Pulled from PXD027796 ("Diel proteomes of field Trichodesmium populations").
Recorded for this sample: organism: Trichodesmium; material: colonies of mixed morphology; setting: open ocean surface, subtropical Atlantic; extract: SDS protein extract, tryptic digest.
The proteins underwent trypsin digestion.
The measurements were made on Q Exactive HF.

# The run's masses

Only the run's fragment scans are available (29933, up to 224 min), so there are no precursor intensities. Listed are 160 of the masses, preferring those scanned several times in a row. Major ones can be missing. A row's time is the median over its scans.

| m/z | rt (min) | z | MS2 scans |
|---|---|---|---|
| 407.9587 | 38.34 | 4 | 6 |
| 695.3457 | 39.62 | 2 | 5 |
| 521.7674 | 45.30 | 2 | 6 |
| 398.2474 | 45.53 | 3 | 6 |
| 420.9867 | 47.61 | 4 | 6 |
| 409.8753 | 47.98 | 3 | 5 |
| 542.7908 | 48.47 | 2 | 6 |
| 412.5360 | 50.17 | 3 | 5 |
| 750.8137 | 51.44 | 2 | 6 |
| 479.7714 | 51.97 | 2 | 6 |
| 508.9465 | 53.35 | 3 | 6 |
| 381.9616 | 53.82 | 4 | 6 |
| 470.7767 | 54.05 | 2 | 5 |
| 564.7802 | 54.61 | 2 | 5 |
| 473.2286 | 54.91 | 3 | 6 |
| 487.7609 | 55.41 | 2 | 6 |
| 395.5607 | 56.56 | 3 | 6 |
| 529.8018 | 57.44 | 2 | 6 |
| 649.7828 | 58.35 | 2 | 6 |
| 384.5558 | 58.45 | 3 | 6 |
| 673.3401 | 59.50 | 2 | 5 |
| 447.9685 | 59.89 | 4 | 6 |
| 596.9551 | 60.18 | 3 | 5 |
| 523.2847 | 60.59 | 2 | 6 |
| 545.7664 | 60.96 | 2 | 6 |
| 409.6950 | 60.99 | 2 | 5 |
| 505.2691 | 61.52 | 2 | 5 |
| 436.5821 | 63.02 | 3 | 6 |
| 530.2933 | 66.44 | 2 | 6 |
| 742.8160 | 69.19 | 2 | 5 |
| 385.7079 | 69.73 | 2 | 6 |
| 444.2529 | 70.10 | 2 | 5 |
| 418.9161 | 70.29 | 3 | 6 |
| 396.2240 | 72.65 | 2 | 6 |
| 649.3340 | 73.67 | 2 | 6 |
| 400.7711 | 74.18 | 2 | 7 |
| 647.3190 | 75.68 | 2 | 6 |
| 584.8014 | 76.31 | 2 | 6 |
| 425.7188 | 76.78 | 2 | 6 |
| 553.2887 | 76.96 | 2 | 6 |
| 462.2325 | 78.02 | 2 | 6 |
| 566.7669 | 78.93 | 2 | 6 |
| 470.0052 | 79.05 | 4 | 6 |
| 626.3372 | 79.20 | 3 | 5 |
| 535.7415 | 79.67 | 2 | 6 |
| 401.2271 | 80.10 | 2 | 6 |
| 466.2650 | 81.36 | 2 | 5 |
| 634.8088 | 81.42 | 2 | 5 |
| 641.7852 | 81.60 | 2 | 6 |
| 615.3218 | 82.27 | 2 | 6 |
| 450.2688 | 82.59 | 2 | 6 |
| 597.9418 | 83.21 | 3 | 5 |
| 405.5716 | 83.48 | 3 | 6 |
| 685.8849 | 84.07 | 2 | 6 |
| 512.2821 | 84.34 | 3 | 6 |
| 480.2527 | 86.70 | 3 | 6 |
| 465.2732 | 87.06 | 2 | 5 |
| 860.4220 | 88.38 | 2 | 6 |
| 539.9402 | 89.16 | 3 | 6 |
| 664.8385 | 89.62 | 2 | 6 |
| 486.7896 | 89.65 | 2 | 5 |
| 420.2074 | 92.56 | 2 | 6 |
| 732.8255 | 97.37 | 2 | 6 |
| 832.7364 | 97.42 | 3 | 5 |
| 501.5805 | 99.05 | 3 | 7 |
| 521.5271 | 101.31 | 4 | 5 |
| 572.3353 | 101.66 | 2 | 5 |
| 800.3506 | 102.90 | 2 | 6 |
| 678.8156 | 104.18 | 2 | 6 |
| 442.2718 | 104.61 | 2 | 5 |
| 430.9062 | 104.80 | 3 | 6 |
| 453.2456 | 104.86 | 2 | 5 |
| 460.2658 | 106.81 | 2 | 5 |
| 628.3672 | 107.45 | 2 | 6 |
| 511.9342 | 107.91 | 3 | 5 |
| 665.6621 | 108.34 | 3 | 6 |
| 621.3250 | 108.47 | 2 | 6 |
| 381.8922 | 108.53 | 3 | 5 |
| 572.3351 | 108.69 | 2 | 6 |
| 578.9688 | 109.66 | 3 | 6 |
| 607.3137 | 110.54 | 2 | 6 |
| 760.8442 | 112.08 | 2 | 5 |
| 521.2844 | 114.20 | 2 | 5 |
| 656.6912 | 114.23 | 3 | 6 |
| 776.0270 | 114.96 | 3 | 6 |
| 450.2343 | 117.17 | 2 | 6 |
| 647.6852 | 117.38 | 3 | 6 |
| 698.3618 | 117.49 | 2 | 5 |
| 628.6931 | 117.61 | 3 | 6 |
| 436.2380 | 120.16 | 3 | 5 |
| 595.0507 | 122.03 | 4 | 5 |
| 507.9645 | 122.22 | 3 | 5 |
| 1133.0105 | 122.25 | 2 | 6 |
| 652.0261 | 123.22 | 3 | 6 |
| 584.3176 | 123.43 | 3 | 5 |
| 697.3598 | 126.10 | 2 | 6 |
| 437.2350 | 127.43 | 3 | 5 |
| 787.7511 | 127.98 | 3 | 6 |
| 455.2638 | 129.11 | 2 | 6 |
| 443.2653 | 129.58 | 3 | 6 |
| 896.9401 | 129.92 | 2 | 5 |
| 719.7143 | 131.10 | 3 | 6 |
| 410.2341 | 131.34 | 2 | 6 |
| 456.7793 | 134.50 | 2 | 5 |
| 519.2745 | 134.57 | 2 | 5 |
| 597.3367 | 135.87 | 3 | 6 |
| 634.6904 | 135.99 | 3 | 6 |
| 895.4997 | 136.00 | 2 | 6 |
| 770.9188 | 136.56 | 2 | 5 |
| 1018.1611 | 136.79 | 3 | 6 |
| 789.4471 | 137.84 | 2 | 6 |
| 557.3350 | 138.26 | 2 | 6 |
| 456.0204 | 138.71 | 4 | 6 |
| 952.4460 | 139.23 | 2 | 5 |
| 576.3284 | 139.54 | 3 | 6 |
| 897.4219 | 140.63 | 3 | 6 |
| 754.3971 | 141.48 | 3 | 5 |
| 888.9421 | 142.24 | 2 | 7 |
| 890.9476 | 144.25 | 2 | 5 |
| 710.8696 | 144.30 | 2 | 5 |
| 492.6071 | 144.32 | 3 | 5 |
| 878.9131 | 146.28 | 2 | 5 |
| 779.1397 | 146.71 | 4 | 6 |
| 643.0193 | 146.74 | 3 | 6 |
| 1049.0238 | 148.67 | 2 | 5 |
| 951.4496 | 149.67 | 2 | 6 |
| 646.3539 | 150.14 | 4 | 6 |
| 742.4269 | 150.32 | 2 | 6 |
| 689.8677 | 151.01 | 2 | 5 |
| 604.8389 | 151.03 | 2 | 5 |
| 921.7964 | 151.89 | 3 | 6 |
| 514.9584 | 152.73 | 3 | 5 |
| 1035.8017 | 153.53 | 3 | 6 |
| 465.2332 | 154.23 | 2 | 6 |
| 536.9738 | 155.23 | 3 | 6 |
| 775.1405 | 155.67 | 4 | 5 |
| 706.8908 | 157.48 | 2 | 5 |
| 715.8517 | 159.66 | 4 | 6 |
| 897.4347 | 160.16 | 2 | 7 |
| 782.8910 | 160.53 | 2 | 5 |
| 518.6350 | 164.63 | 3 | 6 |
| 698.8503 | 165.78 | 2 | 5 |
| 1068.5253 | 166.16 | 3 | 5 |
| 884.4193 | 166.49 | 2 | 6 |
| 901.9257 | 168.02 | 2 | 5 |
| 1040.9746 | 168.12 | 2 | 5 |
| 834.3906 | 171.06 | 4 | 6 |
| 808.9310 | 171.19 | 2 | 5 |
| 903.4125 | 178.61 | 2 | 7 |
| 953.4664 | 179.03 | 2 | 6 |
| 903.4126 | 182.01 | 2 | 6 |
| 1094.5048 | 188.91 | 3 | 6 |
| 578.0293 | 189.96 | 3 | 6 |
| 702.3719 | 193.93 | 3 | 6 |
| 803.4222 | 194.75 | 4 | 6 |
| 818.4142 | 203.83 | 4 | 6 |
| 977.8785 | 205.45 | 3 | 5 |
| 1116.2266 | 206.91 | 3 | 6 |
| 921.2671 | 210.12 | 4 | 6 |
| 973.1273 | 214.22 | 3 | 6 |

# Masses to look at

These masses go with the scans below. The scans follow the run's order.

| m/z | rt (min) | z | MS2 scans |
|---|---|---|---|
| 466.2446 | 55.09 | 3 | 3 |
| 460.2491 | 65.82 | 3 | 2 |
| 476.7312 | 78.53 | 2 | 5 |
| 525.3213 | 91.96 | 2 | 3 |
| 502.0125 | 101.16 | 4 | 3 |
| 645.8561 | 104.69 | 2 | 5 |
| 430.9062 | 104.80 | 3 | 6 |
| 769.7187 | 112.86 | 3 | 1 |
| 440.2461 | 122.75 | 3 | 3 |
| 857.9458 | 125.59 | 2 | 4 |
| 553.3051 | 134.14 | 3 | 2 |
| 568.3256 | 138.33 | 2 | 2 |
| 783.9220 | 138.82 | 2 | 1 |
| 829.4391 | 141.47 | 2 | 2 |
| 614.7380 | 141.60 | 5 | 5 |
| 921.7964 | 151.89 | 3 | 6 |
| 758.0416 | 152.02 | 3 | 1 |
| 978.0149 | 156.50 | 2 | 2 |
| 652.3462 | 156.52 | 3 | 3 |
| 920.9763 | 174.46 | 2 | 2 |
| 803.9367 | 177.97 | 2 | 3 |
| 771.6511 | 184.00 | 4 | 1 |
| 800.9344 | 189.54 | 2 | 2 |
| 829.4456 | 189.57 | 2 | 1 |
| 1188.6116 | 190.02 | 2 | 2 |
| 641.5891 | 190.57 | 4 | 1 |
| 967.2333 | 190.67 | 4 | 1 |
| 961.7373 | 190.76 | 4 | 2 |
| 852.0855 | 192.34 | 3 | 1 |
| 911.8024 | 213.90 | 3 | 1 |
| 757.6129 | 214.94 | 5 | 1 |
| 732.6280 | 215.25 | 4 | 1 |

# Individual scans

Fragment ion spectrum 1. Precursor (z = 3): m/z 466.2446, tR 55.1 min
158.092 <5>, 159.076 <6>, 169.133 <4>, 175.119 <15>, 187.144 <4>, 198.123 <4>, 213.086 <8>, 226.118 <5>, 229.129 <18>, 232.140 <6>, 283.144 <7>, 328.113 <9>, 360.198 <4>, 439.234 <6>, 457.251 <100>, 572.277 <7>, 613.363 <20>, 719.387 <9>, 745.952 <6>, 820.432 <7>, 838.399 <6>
Suggested sequence: TGVKLNPDDPQGR (secure)
Peaks accounted for: y1-NH3 at 158.092, b2 at 159.076, y1 at 175.119, int(PQ-CO) at 198.123, int(PD) at 213.086, int(PQ) at 226.118, y4++ at 229.129, y2 at 232.140, int(PDD) at 328.113, y3 at 360.198, y4 at 457.251, y5 at 572.277, b6 at 613.363

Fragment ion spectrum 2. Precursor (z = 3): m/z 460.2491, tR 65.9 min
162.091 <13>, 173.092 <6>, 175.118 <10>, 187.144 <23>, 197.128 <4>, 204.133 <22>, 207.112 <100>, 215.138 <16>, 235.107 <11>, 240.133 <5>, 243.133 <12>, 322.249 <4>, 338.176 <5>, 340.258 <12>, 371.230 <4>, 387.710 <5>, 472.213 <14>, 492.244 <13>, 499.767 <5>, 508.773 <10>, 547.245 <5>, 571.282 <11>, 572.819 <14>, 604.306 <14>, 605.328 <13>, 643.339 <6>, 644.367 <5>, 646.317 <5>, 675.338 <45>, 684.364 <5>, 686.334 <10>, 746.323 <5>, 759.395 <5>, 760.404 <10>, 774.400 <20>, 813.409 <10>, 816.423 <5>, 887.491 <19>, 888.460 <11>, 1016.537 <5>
Suggested sequence: SFKELVAERN[+0.9840]GK (secure)
Peaks accounted for: y2 at 204.133, a2 at 207.112, int(EL-CO) at 215.138, b2 at 235.107, int(EL) at 243.133, y6++ at 338.176, int(KEL) at 371.230, y7++ at 387.710, int(AERN[+0.9840]) at 472.213, b4 at 492.244, y9-H2O++ at 499.767, y9++ at 508.773, y10++ at 572.819, y5 at 604.306, b5 at 605.328, y6 at 675.338, y7 at 774.400, y8 at 887.491, y9 at 1016.537

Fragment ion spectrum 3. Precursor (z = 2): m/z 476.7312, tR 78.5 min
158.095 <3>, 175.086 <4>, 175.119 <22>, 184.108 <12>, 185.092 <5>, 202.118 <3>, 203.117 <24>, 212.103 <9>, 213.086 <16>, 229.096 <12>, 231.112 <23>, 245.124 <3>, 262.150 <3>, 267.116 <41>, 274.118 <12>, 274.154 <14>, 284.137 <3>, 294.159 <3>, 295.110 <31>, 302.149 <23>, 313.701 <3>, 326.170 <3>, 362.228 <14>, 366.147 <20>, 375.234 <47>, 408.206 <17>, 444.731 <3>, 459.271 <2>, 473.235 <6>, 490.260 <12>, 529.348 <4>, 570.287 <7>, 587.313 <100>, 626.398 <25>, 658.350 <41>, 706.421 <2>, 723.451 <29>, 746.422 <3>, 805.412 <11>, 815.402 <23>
Suggested sequence: M[+15.9949]FAPDISR (secure)
Peaks accounted for: y1 at 175.119, int(PD-CO) at 185.092, int(PD) at 213.086, b2-CH4SO at 231.112, y2-NH3 at 245.124, y2 at 262.150, a2 at 267.116, y5++ at 294.159, b2 at 295.110, b3-CH4SO at 302.149, int(PDI) at 326.170, b3 at 366.147, y3 at 375.234, precursor-CH4SO++ at 444.731, y4-NH3 at 473.235, y4 at 490.260, y5-NH3 at 570.287, y5 at 587.313, y6 at 658.350, y7 at 805.412

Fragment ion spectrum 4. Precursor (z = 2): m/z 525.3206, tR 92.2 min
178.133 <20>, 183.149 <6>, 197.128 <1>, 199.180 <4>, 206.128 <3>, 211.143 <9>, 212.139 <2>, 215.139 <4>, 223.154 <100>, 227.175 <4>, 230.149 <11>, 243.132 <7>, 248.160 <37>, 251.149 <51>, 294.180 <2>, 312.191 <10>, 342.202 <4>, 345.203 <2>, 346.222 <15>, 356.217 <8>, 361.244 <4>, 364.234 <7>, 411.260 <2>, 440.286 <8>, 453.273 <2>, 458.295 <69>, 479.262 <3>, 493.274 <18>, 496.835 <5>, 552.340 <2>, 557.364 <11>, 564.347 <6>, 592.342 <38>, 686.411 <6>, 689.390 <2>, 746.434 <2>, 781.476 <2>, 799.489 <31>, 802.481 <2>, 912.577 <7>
Suggested sequence: not identified

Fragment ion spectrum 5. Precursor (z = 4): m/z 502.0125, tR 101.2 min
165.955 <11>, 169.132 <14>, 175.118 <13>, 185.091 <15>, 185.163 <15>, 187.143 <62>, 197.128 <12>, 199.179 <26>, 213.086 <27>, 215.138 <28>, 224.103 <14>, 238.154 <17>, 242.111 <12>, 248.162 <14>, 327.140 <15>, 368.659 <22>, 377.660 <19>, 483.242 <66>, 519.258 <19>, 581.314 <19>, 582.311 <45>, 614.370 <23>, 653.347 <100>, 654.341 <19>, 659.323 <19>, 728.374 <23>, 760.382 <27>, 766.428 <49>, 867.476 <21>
Suggested sequence: ASTIIPDM[+15.9949]VGHTIAVHNGR (probable)
Peaks accounted for: y1 at 175.118, int(PD-CO) at 185.091, int(TI-CO) at 187.143, int(TI-H2O) at 197.128, int(PD) at 213.086, int(TI) at 215.138, b3-H2O at 242.111, y4 at 483.242, y5 at 582.311, y6 at 653.347, y12++ at 654.341, y14-CH4SO++ at 728.374, y14++ at 760.382, y7 at 766.428, y8 at 867.476

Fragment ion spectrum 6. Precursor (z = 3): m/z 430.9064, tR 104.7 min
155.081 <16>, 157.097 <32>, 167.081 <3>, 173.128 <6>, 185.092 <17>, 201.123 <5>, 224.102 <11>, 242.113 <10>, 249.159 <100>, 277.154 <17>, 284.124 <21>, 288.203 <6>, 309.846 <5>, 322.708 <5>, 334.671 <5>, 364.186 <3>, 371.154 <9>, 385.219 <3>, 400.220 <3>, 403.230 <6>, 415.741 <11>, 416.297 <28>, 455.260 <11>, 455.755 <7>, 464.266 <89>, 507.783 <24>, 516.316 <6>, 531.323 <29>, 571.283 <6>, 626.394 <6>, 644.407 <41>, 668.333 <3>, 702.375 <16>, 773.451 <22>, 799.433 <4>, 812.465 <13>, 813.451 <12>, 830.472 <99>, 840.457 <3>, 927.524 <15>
Suggested sequence: YLSPGELDRIK (secure)
Peaks accounted for: int(PG) at 155.081, int(SP-CO) at 157.097, int(SP-H2O) at 167.081, int(LS-CO) at 173.128, int(SP) at 185.092, int(LS) at 201.123, int(SPG-H2O) at 224.102, int(SPG) at 242.113, a2 at 249.159, b2 at 277.154, int(PGE) at 284.124, y8+++ at 309.846, y5++ at 322.708, b3 at 364.186, int(SPGE) at 371.154, int(LDR) at 385.219, y7++ at 415.741, y3 at 416.297, y8-H2O++ at 455.260, y8-NH3++ at 455.755, y8++ at 464.266, y9++ at 507.783, y4 at 531.323, y5-H2O at 626.394, y5 at 644.407, int(PGELDR) at 668.333, y6 at 773.451, y7-H2O at 812.465, y7-NH3 at 813.451, y7 at 830.472, y8 at 927.524

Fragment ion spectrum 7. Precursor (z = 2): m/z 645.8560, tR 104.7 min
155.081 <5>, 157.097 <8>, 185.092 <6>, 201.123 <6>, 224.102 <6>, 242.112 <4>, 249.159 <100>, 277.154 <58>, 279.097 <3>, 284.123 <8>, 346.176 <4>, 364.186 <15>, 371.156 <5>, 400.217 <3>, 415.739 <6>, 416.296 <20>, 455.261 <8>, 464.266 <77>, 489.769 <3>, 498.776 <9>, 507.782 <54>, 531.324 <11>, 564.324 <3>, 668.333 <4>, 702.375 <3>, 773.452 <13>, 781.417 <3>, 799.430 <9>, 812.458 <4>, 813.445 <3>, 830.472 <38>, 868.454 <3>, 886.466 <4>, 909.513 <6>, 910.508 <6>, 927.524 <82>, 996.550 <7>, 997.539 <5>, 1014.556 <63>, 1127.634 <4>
The same neutral mass as scan 6, at another charge and at about the same time. The peaks in common include scan 6's y3, y4, y6, y7, y7++, y8, y8++ and y9++.
Suggested sequence: YLSPGELDRIK (secure)
Peaks accounted for: int(PG) at 155.081, int(SP-CO) at 157.097, int(SP) at 185.092, int(LS) at 201.123, int(SPG-H2O) at 224.102, int(SPG) at 242.112, a2 at 249.159, b2 at 277.154, int(PGE) at 284.123, b3-H2O at 346.176, b3 at 364.186, int(SPGE) at 371.156, y7++ at 415.739, y3 at 416.296, y8-H2O++ at 455.261, y8++ at 464.266, y9-H2O++ at 498.776, y9++ at 507.782, y4 at 531.324, y10++ at 564.324, int(PGELDR) at 668.333, y6 at 773.452, y7-H2O at 812.458, y7-NH3 at 813.445, y7 at 830.472, y8-H2O at 909.513, y8 at 927.524, y9-H2O at 996.550, y9 at 1014.556, y10 at 1127.634

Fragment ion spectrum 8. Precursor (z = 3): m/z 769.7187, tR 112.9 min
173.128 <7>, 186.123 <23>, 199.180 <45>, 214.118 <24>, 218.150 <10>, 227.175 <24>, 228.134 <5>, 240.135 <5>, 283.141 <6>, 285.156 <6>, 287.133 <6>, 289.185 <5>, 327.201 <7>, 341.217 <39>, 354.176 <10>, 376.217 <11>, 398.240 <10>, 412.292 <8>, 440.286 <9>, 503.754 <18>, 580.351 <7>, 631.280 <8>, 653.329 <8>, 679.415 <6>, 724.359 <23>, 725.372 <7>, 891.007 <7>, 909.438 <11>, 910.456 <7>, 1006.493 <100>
Suggested sequence: IINIASVTGQMGN[+0.9840]PGQANYSAAK selected as M+1 (favoured); else IINIASVTGQ[+0.9840]MGNPGQANYSAAK selected as M+1 (outside chance)
Peaks accounted for under the best match: a2 at 199.180, y2 at 218.150, b2 at 227.175, int(IN) at 228.134, int(PGQ) at 283.141, int(TGQ) at 287.133, y3 at 289.185, b3 at 341.217, int(PGQA) at 354.176, y4 at 376.217, y10++ at 503.754, int(PGQANY) at 631.280, y6 at 653.329, y7 at 724.359, y9 at 909.438, y10 at 1006.493

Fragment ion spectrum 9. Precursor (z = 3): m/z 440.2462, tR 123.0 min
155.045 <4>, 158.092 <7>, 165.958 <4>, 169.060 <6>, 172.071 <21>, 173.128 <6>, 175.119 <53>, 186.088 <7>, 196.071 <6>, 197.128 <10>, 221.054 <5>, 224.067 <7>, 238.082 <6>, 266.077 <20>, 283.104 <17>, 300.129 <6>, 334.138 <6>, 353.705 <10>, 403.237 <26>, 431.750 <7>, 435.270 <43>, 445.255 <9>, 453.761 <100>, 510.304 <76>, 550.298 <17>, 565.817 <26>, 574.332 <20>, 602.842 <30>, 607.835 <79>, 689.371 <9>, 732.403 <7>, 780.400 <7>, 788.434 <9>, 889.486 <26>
Suggested sequence: NGQITVRDFIR (probable); else NGQLTVRDFIR (outside chance)
Peaks accounted for under the best match: b2-NH3 at 155.045, y1-NH3 at 158.092, b2 at 172.071, y1 at 175.119, int(GQ) at 186.088, b3-NH3 at 283.104, b3 at 300.129, y5++ at 353.705, y6++ at 403.237, y3 at 435.270, y7++ at 453.761, y8++ at 510.304, y4 at 550.298, y9-NH3++ at 565.817, y9++ at 574.332, y10++ at 602.842, y5-NH3 at 689.371, y6-NH3 at 788.434, y7-NH3 at 889.486

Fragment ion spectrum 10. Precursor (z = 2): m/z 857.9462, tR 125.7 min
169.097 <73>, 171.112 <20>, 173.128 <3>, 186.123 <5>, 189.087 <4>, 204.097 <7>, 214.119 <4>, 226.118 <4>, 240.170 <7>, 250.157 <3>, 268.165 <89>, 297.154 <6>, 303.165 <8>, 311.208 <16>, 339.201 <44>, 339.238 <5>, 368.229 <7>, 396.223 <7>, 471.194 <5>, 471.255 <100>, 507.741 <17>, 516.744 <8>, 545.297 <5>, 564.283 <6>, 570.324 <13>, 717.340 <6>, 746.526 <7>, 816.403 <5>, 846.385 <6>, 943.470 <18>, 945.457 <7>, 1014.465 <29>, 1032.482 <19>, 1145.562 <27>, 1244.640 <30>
Suggested sequence: TSIKDGDEVSIVPAVAGG (secure)
Peaks accounted for: int(PA) at 169.097, int(AV) at 171.112, b2 at 189.087, y3 at 204.097, int(VPA) at 268.165, y4 at 303.165, int(PAVA) at 339.201, int(PAVAG) at 396.223, y6 at 471.255, b10-H2O++ at 507.741, b10++ at 516.744, b5 at 545.297, b11-H2O++ at 564.283, y7 at 570.324, b7 at 717.340, b8 at 846.385, b9 at 945.457, b10-H2O at 1014.465, b10 at 1032.482, b11 at 1145.562, b12 at 1244.640

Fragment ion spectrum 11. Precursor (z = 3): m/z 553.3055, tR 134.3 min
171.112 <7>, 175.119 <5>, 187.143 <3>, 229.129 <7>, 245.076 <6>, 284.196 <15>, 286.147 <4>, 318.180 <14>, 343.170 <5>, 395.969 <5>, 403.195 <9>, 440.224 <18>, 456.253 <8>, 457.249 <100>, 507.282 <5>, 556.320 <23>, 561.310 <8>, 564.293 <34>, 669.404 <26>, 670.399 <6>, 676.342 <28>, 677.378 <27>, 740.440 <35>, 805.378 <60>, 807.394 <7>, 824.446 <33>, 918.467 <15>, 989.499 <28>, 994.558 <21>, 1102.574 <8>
Suggested sequence: RAYGIDEIALVPGQR (secure)
Peaks accounted for: int(GI) at 171.112, y1 at 175.119, y4++ at 229.129, int(DE) at 245.076, int(ALV) at 284.196, y2-NH3 at 286.147, y3-NH3 at 343.170, b7++ at 403.195, y4-NH3 at 440.224, y4 at 457.249, y5 at 556.320, b5 at 561.310, y6 at 669.404, b6 at 676.342, y7 at 740.440, b7 at 805.378, b8 at 918.467, b9 at 989.499, b10 at 1102.574

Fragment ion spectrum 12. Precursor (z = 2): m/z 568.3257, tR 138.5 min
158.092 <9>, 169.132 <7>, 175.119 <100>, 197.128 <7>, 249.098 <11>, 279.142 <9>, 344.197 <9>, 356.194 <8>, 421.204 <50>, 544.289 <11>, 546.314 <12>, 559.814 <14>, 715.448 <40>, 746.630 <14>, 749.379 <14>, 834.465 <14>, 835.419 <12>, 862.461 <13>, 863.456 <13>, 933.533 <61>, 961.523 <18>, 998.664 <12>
Suggested sequence: IGLDTNILVR with a sodium ion in place of a proton (+21.982 Da) (unlocalised) (outside chance); else MFTGVGRLVR (outside chance)
Peaks accounted for under the best match: y1-NH3 at 158.092, y1 at 175.119, b4 at 421.204, precursor-NH3++ at 559.814, y6 at 715.448, b7 at 749.379, a8 at 834.465, y7-NH3 at 835.419, b8 at 862.461, a9 at 933.533, b9 at 961.523

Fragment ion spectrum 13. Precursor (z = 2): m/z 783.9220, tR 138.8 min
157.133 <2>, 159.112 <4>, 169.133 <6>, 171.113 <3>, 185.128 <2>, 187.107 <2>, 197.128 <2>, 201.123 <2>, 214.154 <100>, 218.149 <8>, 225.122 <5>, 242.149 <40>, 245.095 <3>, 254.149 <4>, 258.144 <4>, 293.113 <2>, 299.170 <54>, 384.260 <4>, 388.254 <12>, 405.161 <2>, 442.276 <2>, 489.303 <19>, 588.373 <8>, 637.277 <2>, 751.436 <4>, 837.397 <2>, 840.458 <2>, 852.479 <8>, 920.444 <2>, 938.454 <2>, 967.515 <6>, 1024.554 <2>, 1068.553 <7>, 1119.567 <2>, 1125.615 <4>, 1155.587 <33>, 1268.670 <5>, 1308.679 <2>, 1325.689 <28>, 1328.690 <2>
Suggested sequence: [+57.0215]-ALGISTDTYVTGLAK (favoured)
Peaks accounted for: int(LA-CO) at 157.133, int(LG) at 171.113, int(LA) at 185.128, y2-NH3 at 201.123, a2 at 214.154, y2 at 218.149, b2 at 242.149, int(GIS) at 258.144, b3 at 299.170, y4 at 388.254, int(STDT) at 405.161, y5 at 489.303, y6 at 588.373, y7 at 751.436, y8 at 852.479, y9 at 967.515, y10 at 1068.553, y11 at 1155.587, y12 at 1268.670, y13 at 1325.689

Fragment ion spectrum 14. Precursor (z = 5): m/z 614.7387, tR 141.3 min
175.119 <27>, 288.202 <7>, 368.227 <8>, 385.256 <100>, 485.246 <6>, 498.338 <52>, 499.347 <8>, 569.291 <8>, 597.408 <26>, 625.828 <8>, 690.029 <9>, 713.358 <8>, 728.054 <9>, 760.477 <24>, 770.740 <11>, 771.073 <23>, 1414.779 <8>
Suggested sequence: RVDGGEVVSTHIIARPHENLEYVLPIR (probable)
Peaks accounted for: y1 at 175.119, y2 at 288.202, y3-NH3 at 368.227, y3 at 385.256, b5 at 485.246, y4 at 498.338, b11++ at 569.291, y5 at 597.408, b12++ at 625.828, b19+++ at 690.029, b7 at 713.358, y6 at 760.477, b21+++ at 770.740, b21+++ iso1 at 771.073

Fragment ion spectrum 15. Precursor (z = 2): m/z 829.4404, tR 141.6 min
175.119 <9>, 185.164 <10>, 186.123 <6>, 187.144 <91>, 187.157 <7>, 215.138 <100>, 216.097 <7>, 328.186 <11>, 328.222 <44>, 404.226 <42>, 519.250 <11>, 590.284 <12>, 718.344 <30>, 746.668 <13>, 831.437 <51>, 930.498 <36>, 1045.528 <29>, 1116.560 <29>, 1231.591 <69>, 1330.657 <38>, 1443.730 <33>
Suggested sequence: TIIVDADVLQADAGTR (secure)
Peaks accounted for: y1 at 175.119, a2 at 187.144, b2 at 215.138, int(IVD) at 328.186, b3 at 328.222, y4 at 404.226, y5 at 519.250, y6 at 590.284, y7 at 718.344, y8 at 831.437, y9 at 930.498, y10 at 1045.528, y11 at 1116.560, y12 at 1231.591, y13 at 1330.657, y14 at 1443.730

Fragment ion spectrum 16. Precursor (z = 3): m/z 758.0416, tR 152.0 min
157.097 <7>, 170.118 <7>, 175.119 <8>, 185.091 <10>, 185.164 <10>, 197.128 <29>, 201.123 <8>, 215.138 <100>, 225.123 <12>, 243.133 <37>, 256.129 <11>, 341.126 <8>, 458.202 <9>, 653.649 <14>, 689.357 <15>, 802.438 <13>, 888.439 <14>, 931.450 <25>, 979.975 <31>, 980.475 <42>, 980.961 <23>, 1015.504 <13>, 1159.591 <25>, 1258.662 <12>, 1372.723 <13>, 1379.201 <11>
Suggested sequence: EIAPSC[+57.0215]VE[+14.0157]NVDELIERQEK (outside chance)
Peaks accounted for: int(PS-CO) at 157.097, int(PS) at 185.091, a2 at 215.138, b2-H2O at 225.123, b2 at 243.133, int(APS) at 256.129, y16+++ at 653.649, y5 at 689.357, y6 at 802.438, y15++ at 931.450, y16++ at 979.975, y16++ iso1 at 980.475, y17++ at 1015.504, y9 at 1159.591, y10 at 1258.662, y11 at 1372.723

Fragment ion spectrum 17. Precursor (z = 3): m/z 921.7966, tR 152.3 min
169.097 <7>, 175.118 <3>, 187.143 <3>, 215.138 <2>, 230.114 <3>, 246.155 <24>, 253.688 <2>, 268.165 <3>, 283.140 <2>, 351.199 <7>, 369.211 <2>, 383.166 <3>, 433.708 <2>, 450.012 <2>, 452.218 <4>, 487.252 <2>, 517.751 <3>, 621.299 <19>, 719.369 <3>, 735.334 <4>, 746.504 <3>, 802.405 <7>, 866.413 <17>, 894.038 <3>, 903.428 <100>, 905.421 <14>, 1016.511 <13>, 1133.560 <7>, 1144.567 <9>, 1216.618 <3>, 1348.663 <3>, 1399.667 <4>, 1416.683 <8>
Suggested sequence: DSFKQLM[+15.9949]PAVTIGNTQIPANPYDAR (secure)
Peaks accounted for: int(PA) at 169.097, y1 at 175.118, int(TI-CO) at 187.143, int(TI) at 215.138, int(TQ) at 230.114, y2 at 246.155, int(PAV) at 268.165, int(PAN) at 283.140, int(PAVT) at 369.211, b7++ at 433.708, y8++ at 452.218, b9++ at 517.751, y5 at 621.299, b6 at 719.369, y6 at 735.334, b7-CH4SO at 802.405, b7 at 866.413, y8 at 903.428, y9 at 1016.511, b10 at 1133.560, y10 at 1144.567, y13-NH3 at 1399.667, y13 at 1416.683

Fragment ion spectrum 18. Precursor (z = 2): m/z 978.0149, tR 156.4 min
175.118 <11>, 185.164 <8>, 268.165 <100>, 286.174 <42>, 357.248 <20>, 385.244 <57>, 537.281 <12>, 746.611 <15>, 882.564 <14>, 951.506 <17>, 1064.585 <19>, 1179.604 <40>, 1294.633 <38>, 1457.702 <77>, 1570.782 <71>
Suggested sequence: ATLVIYDDLSKQAQAYR (secure)
Peaks accounted for: y1 at 175.118, b3-H2O at 268.165, b3 at 286.174, a4 at 357.248, b4 at 385.244, y4 at 537.281, y8 at 951.506, y9 at 1064.585, y10 at 1179.604, y11 at 1294.633, y12 at 1457.702, y13 at 1570.782

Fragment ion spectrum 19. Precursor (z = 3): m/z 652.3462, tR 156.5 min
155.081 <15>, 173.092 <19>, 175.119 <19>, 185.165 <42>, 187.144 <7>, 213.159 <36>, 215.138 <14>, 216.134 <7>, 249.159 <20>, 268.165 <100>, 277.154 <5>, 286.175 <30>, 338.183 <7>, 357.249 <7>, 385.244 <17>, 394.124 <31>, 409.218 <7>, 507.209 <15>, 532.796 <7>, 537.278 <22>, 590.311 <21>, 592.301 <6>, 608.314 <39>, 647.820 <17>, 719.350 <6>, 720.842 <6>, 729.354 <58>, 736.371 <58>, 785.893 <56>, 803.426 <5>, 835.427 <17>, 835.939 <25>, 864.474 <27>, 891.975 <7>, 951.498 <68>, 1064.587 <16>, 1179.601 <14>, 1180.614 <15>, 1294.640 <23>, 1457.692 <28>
Same neutral mass as scan 18, at another charge and at about the same time. The peaks in common include scan 18's b4, y1, y4, y8, y9, y10, y11 and y12.
Suggested sequence: ATLVIYDDLSKQAQAYR (secure)
Peaks accounted for: b2-H2O at 155.081, b2 at 173.092, y1 at 175.119, int(LV-CO) at 185.165, int(TL-CO) at 187.144, int(LV) at 213.159, int(TL) at 215.138, int(SK) at 216.134, int(IY-CO) at 249.159, b3-H2O at 268.165, int(IY) at 277.154, b3 at 286.175, y2 at 338.183, a4 at 357.249, b4 at 385.244, int(YDD) at 394.124, y3 at 409.218, int(IYDD) at 507.209, y9++ at 532.796, y4 at 537.278, y10++ at 590.311, y5 at 608.314, y11++ at 647.820, y6-NH3 at 719.350, y12-NH3++ at 720.842, y12++ at 729.354, y6 at 736.371, y13++ at 785.893, y14++ at 835.427, y7 at 864.474, y15++ at 891.975, y8 at 951.498, y9 at 1064.587, y10 at 1179.601, y10 iso1 at 1180.614, y11 at 1294.640, y12 at 1457.692

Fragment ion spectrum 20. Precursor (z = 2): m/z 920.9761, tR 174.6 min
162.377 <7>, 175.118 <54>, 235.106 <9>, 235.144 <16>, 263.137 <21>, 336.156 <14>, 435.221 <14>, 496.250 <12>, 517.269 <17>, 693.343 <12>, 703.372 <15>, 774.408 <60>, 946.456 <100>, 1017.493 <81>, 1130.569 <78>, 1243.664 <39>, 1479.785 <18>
Suggested sequence: YVTYALLAGDASVLNDR (secure)
Peaks accounted for: y1 at 175.118, int(YA) at 235.106, a2 at 235.144, b2 at 263.137, int(TYA) at 336.156, int(VTYA) at 435.221, y4 at 517.269, y6 at 703.372, y7 at 774.408, y9 at 946.456, y10 at 1017.493, y11 at 1130.569, y12 at 1243.664

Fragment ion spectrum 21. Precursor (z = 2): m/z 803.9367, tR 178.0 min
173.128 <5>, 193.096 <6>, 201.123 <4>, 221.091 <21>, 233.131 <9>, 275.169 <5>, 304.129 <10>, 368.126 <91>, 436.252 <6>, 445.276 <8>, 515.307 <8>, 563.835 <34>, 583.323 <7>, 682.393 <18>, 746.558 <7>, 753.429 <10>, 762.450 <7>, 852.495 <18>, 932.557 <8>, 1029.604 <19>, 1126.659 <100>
Suggested sequence: GYM[+15.9949]IPPGLAFVAVGAK (secure)
Peaks accounted for: a2 at 193.096, y2-NH3 at 201.123, b2 at 221.091, y3 at 275.169, b3-CH4SO at 304.129, b3 at 368.126, int(PPGLA) at 436.252, y5 at 445.276, y11++ at 515.307, y12++ at 563.835, int(PPGLAF) at 583.323, y8 at 762.450, y10 at 932.557, y11 at 1029.604, y12 at 1126.659

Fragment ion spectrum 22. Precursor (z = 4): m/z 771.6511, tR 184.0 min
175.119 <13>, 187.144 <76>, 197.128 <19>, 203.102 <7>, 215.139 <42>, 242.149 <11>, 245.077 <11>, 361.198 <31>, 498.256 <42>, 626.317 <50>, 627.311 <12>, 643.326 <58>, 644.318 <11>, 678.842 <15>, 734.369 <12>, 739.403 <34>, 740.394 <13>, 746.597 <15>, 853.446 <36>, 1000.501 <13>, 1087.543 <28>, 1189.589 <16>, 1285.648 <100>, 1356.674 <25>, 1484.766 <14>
Suggested sequence: ITEDDEKKLLEATIQAPTSFNIQHWR (probable)
Peaks accounted for: y1 at 175.119, a2 at 187.144, b2-H2O at 197.128, b2 at 215.139, int(IQ) at 242.149, int(ED) at 245.077, y2 at 361.198, y3 at 498.256, y4 at 626.317, y10++ at 643.326, y11++ at 678.842, y12-NH3++ at 734.369, y5 at 739.403, y6 at 853.446, y7 at 1000.501, y8 at 1087.543, y10 at 1285.648, y11 at 1356.674

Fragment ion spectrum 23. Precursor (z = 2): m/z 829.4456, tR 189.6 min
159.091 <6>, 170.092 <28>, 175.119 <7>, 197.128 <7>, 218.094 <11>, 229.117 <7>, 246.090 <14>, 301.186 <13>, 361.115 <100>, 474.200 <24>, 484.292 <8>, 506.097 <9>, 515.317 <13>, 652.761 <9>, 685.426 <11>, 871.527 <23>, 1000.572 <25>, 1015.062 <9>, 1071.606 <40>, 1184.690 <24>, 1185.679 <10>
Suggested sequence: [+57.0215]-GMDILAESVAVTLGPK (uncertain); else GM[+57.0215]DILAESVAVTLGPK (outside chance)
Peaks accounted for under the best match: a2 at 218.094, int(DI) at 229.117, b2 at 246.090, y3 at 301.186, b3 at 361.115, b4 at 474.200, y5 at 515.317, y7 at 685.426, y9 at 871.527, y10 at 1000.572, y11 at 1071.606, y12 at 1184.690

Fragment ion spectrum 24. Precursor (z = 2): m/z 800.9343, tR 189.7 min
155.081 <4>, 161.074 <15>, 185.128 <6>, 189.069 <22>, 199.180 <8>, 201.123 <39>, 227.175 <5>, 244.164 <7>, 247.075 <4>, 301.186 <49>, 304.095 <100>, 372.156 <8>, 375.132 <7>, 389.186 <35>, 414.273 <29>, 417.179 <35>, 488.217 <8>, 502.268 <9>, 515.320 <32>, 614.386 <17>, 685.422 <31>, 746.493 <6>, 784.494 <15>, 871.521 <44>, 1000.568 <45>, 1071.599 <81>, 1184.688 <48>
Suggested sequence: GMDILAESVAVTLGPK (secure)
Peaks accounted for: int(GP) at 155.081, a2 at 161.074, int(LA) at 185.128, b2 at 189.069, int(IL-CO) at 199.180, int(VT) at 201.123, int(IL) at 227.175, y2 at 244.164, int(MD) at 247.075, y3 at 301.186, b3 at 304.095, a4 at 389.186, y4 at 414.273, b4 at 417.179, y5 at 515.320, y6 at 614.386, y7 at 685.422, y8 at 784.494, y9 at 871.521, y10 at 1000.568, y11 at 1071.599, y12 at 1184.688

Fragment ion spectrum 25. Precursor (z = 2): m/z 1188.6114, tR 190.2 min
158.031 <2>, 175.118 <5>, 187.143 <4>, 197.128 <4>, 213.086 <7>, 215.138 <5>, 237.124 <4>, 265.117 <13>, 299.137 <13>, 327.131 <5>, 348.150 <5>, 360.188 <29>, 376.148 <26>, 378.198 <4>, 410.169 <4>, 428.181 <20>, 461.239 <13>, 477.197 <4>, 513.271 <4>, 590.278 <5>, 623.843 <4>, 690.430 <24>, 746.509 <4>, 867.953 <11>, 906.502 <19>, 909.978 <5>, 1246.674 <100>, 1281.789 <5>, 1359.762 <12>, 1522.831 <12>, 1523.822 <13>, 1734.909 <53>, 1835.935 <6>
Suggested sequence: LTYYTPDYIPKDTDLLAAFR (secure)
Peaks accounted for: y1 at 175.118, a2 at 187.143, b2-H2O at 197.128, int(PD) at 213.086, b2 at 215.138, int(TY-CO) at 237.124, int(TY) at 265.117, int(YY-CO) at 299.137, int(YY) at 327.131, b3-H2O at 360.188, int(PDY) at 376.148, b3 at 378.198, int(TYY-H2O) at 410.169, int(TYY) at 428.181, int(YTPD) at 477.197, y11++ at 623.843, y6 at 690.430, y15++ at 867.953, y8 at 906.502, y16-NH3++ at 909.978, y11 at 1246.674, y12 at 1359.762, y13 at 1522.831, y13 iso1 at 1523.822, y15 at 1734.909, y16 at 1835.935

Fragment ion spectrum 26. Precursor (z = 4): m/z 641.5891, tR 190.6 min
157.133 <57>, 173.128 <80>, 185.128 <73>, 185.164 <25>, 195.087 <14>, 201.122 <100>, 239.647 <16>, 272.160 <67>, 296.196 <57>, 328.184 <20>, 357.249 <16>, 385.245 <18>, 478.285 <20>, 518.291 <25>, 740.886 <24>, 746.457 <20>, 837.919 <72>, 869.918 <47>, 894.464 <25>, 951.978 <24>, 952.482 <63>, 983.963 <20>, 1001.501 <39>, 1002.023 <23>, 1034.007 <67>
Suggested sequence: LSLAIVDIGHQTTDFLM[+15.9949]VDRFR (outside chance); else LSLAIVDIGH[+15.9949]QTTDFLMVDRFR (outside chance)
Peaks accounted for under the best match: a2 at 173.128, b2 at 201.122, y3++ at 239.647, int(SLA) at 272.160, b3-H2O at 296.196, int(IVD) at 328.184, a4 at 357.249, b4 at 385.245, y3 at 478.285, y14-CH4SO++ at 837.919, y14++ at 869.918, y16-CH4SO++ at 951.978, y16++ at 983.963

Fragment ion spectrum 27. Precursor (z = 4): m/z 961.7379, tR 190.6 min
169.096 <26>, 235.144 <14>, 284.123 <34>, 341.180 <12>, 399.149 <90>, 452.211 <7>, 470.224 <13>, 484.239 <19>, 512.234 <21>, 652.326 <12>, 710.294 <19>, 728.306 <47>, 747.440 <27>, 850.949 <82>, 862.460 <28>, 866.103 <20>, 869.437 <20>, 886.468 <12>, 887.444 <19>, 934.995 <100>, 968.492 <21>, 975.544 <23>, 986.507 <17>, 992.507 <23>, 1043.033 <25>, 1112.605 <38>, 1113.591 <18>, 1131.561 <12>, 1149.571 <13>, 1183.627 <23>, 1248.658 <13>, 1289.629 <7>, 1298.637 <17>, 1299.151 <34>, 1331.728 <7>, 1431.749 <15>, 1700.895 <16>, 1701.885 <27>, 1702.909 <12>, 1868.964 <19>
Suggested sequence: EGSITSIQAVYVPADDLTDPAPATTFAHLDATTVLSR (probable)
Peaks accounted for: int(PA) at 169.096, int(PAD) at 284.123, int(APAT) at 341.180, int(PADD) at 399.149, b5-H2O at 470.224, int(PADDL) at 512.234, y7 at 747.440, y16++ at 850.949, y8 at 862.460, y25+++ at 866.103, b9-H2O at 869.437, y17++ at 886.468, b9 at 887.444, y18++ at 934.995, b10-H2O at 968.492, y9 at 975.544, b10 at 986.507, y19++ at 992.507, y20++ at 1043.033, y10 at 1112.605, b11-H2O at 1131.561, b11 at 1149.571, y11 at 1183.627, b12 at 1248.658, y25-H2O++ at 1289.629, y25++ at 1298.637, y13 at 1431.749, y16 at 1700.895, y16 iso1 at 1701.885, y18 at 1868.964

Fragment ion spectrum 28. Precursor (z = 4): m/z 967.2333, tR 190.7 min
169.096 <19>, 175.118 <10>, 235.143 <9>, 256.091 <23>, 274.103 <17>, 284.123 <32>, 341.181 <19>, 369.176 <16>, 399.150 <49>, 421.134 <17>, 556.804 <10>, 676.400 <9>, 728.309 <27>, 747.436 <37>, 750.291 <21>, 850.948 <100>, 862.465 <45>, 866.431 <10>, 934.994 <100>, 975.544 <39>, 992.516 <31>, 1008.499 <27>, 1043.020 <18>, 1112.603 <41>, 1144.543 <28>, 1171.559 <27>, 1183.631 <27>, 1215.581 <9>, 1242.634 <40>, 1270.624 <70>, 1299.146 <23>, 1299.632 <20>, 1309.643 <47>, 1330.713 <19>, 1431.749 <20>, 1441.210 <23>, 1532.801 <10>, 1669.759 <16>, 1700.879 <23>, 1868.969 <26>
Suggested sequence: EGSITSIQAVYVPADDLTDPAPATTFAHLDATTVLSR with a sodium ion in place of a proton (+21.982 Da) (unlocalised) (uncertain)
Peaks accounted for: int(PA) at 169.096, y1 at 175.118, int(PAD) at 284.123, int(APAT) at 341.181, int(PADD) at 399.150, y10++ at 556.804, y6 at 676.400, y7 at 747.436, y16++ at 850.948, y8 at 862.465, y18++ at 934.994, y9 at 975.544, y19++ at 992.516, b10 at 1008.499, y20++ at 1043.020, y10 at 1112.603, b11 at 1171.559, y11 at 1183.631, a12 at 1242.634, b12 at 1270.624, y12 at 1330.713, y13 at 1431.749, y14 at 1532.801, y16 at 1700.879, y18 at 1868.969

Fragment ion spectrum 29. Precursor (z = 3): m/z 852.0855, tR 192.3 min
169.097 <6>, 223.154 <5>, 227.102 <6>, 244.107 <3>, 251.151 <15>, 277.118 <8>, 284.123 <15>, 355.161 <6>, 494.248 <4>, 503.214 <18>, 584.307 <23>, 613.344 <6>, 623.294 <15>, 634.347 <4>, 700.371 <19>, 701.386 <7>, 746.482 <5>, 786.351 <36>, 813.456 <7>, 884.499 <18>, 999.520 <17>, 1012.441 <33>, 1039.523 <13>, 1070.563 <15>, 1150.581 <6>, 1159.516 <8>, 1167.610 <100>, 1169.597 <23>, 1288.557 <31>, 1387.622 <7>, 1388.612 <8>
Suggested sequence: HLGWEYPEFEVPPDALSHFRK (probable)
Peaks accounted for: a2 at 223.154, int(PE) at 227.102, int(GW) at 244.107, b2 at 251.151, int(EF) at 277.118, int(PDA) at 284.123, b4 at 494.248, int(PEFE) at 503.214, y10++ at 584.307, b5 at 623.294, b6 at 786.351, b8 at 1012.441, y9 at 1070.563, y10-NH3 at 1150.581, b9 at 1159.516, y10 at 1167.610, b10 at 1288.557, b11 at 1387.622

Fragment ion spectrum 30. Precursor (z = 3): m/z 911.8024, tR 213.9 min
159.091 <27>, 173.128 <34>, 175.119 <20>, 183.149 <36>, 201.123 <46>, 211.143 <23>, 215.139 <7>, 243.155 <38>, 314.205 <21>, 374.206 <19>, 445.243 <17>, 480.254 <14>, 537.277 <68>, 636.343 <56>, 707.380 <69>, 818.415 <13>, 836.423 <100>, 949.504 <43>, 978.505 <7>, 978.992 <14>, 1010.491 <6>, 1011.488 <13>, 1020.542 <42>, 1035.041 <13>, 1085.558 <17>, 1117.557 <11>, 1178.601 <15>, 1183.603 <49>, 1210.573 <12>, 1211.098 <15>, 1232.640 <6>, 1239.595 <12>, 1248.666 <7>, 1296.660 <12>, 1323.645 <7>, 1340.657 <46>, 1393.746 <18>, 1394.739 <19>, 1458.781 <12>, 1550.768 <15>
Suggested sequence: SLIWTLNM[+15.9949]ELTPIYAIEAVGSFAR, carrying a sodium ion in place of a proton (+21.982 Da) at an undetermined site (probable)
Peaks accounted for: W immonium at 159.091, a2 at 173.128, y1 at 175.119, int(PI-CO) at 183.149, b2 at 201.123, int(PI) at 211.143, int(TL) at 215.139, b3 at 314.205, int(PIY) at 374.206, int(PIYA) at 445.243, y4 at 480.254, y5 at 537.277, y6 at 636.343, y7 at 707.380, y8-H2O at 818.415, y8 at 836.423, y9 at 949.504, y18++ at 1010.491, y10 at 1020.542, y20-CH4SO++ at 1085.558, y20++ at 1117.557, y11 at 1183.603, b10 at 1239.595, b11 at 1340.657, y13 at 1393.746, y13 iso1 at 1394.739, b13 at 1550.768

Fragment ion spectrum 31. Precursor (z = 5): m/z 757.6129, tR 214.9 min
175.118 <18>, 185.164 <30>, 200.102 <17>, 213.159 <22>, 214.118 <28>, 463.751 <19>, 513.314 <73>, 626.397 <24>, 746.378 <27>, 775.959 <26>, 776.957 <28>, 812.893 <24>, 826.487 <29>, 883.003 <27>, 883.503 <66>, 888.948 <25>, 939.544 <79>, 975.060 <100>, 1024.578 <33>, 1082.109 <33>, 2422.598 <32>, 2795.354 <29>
Suggested sequence: IVM[+15.9949]TPHLGASTAEAQVNVAIDVAEQIRDVLLGLPAR (probable)
Peaks accounted for: y1 at 175.118, a2 at 185.164, int(AQ) at 200.102, b2 at 213.159, int(VN) at 214.118, y5 at 513.314, y6 at 626.397, y14++ at 775.959, y16++ at 883.003, y17++ at 939.544, y18++ at 975.060, y19++ at 1024.578

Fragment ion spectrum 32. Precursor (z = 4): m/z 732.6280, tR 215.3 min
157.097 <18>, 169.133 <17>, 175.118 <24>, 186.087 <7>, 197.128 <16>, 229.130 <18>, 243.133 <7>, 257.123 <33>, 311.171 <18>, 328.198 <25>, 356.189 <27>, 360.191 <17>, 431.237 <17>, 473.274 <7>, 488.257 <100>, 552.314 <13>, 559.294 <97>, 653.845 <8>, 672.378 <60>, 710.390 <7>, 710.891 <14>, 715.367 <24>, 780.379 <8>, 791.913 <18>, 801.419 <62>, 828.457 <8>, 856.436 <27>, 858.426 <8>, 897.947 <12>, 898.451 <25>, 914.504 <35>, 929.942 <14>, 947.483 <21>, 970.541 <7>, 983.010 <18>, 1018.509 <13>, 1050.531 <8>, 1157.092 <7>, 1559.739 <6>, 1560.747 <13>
Suggested sequence: VGAGAPVYLAAVM[+15.9949]EYLAAEVLELAGNAAR with a sodium ion in place of a proton (+21.982 Da) (unlocalised) (probable)
Peaks accounted for: b2 at 157.097, int(PV-CO) at 169.133, y1 at 175.118, int(NA) at 186.087, int(PV) at 197.128, y2-NH3 at 229.130, int(LE) at 243.133, int(NAA) at 257.123, a5 at 328.198, b5 at 356.189, int(PVY) at 360.191, y4 at 431.237, int(PVYL) at 473.274, y5 at 488.257, b7 at 552.314, y6 at 559.294, y13++ at 653.845, y7 at 672.378, y14++ at 710.390, b8 at 715.367, y15++ at 791.913, y8 at 801.419, b9 at 828.457, y16++ at 856.436, y17-CH4SO++ at 897.947, y17-CH4SO++ iso1 at 898.451, y9 at 914.504, y17++ at 929.942, b11 at 970.541, y20++ at 1050.531

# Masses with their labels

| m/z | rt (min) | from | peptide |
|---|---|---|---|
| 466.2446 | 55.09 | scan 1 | TGVKLNPDDPQGR |
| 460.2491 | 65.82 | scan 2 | SFKELVAERN[+0.9840]GK |
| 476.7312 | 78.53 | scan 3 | M[+15.9949]FAPDISR |
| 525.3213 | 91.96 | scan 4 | unassigned |
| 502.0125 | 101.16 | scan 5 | ASTIIPDM[+15.9949]VGHTIAVHNGR |
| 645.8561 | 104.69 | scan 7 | YLSPGELDRIK |
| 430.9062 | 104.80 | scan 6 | YLSPGELDRIK |
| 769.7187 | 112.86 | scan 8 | IINIASVTGQMGN[+0.9840]PGQANYSAAK selected as M+1 (uncertain) |
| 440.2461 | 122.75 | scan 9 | NGQITVRDFIR |
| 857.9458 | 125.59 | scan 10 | TSIKDGDEVSIVPAVAGG |
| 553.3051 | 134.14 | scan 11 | RAYGIDEIALVPGQR |
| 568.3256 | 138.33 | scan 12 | IGLDTNILVR + a sodium ion in place of a proton (+21.982 Da) (site open) (only a guess) |
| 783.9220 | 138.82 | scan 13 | [+57.0215]-ALGISTDTYVTGLAK (uncertain) |
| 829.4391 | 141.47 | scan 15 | TIIVDADVLQADAGTR |
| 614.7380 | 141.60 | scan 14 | RVDGGEVVSTHIIARPHENLEYVLPIR |
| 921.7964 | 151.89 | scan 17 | DSFKQLM[+15.9949]PAVTIGNTQIPANPYDAR |
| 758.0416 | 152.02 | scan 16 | EIAPSC[+57.0215]VE[+14.0157]NVDELIERQEK (only a guess) |
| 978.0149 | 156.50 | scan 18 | ATLVIYDDLSKQAQAYR |
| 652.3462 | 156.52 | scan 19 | ATLVIYDDLSKQAQAYR |
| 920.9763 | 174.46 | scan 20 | YVTYALLAGDASVLNDR |
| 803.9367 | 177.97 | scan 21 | GYM[+15.9949]IPPGLAFVAVGAK |
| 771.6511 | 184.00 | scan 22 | ITEDDEKKLLEATIQAPTSFNIQHWR |
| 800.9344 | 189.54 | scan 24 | GMDILAESVAVTLGPK |
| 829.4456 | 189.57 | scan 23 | [+57.0215]-GMDILAESVAVTLGPK (uncertain) |
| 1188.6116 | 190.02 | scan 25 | LTYYTPDYIPKDTDLLAAFR |
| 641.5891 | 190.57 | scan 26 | LSLAIVDIGHQTTDFLM[+15.9949]VDRFR (only a guess) |
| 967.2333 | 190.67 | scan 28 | EGSITSIQAVYVPADDLTDPAPATTFAHLDATTVLSR plus a sodium ion in place of a proton (+21.982 Da), site not determined (only a guess) |
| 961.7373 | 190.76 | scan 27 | EGSITSIQAVYVPADDLTDPAPATTFAHLDATTVLSR |
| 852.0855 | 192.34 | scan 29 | HLGWEYPEFEVPPDALSHFRK |
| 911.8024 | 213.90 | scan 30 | SLIWTLNM[+15.9949]ELTPIYAIEAVGSFAR + a sodium ion in place of a proton (+21.982 Da) (site open) |
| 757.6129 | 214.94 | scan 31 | IVM[+15.9949]TPHLGASTAEAQVNVAIDVAEQIRDVLLGLPAR |
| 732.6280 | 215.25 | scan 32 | VGAGAPVYLAAVM[+15.9949]EYLAAEVLELAGNAAR plus a sodium ion in place of a proton (+21.982 Da), site not determined |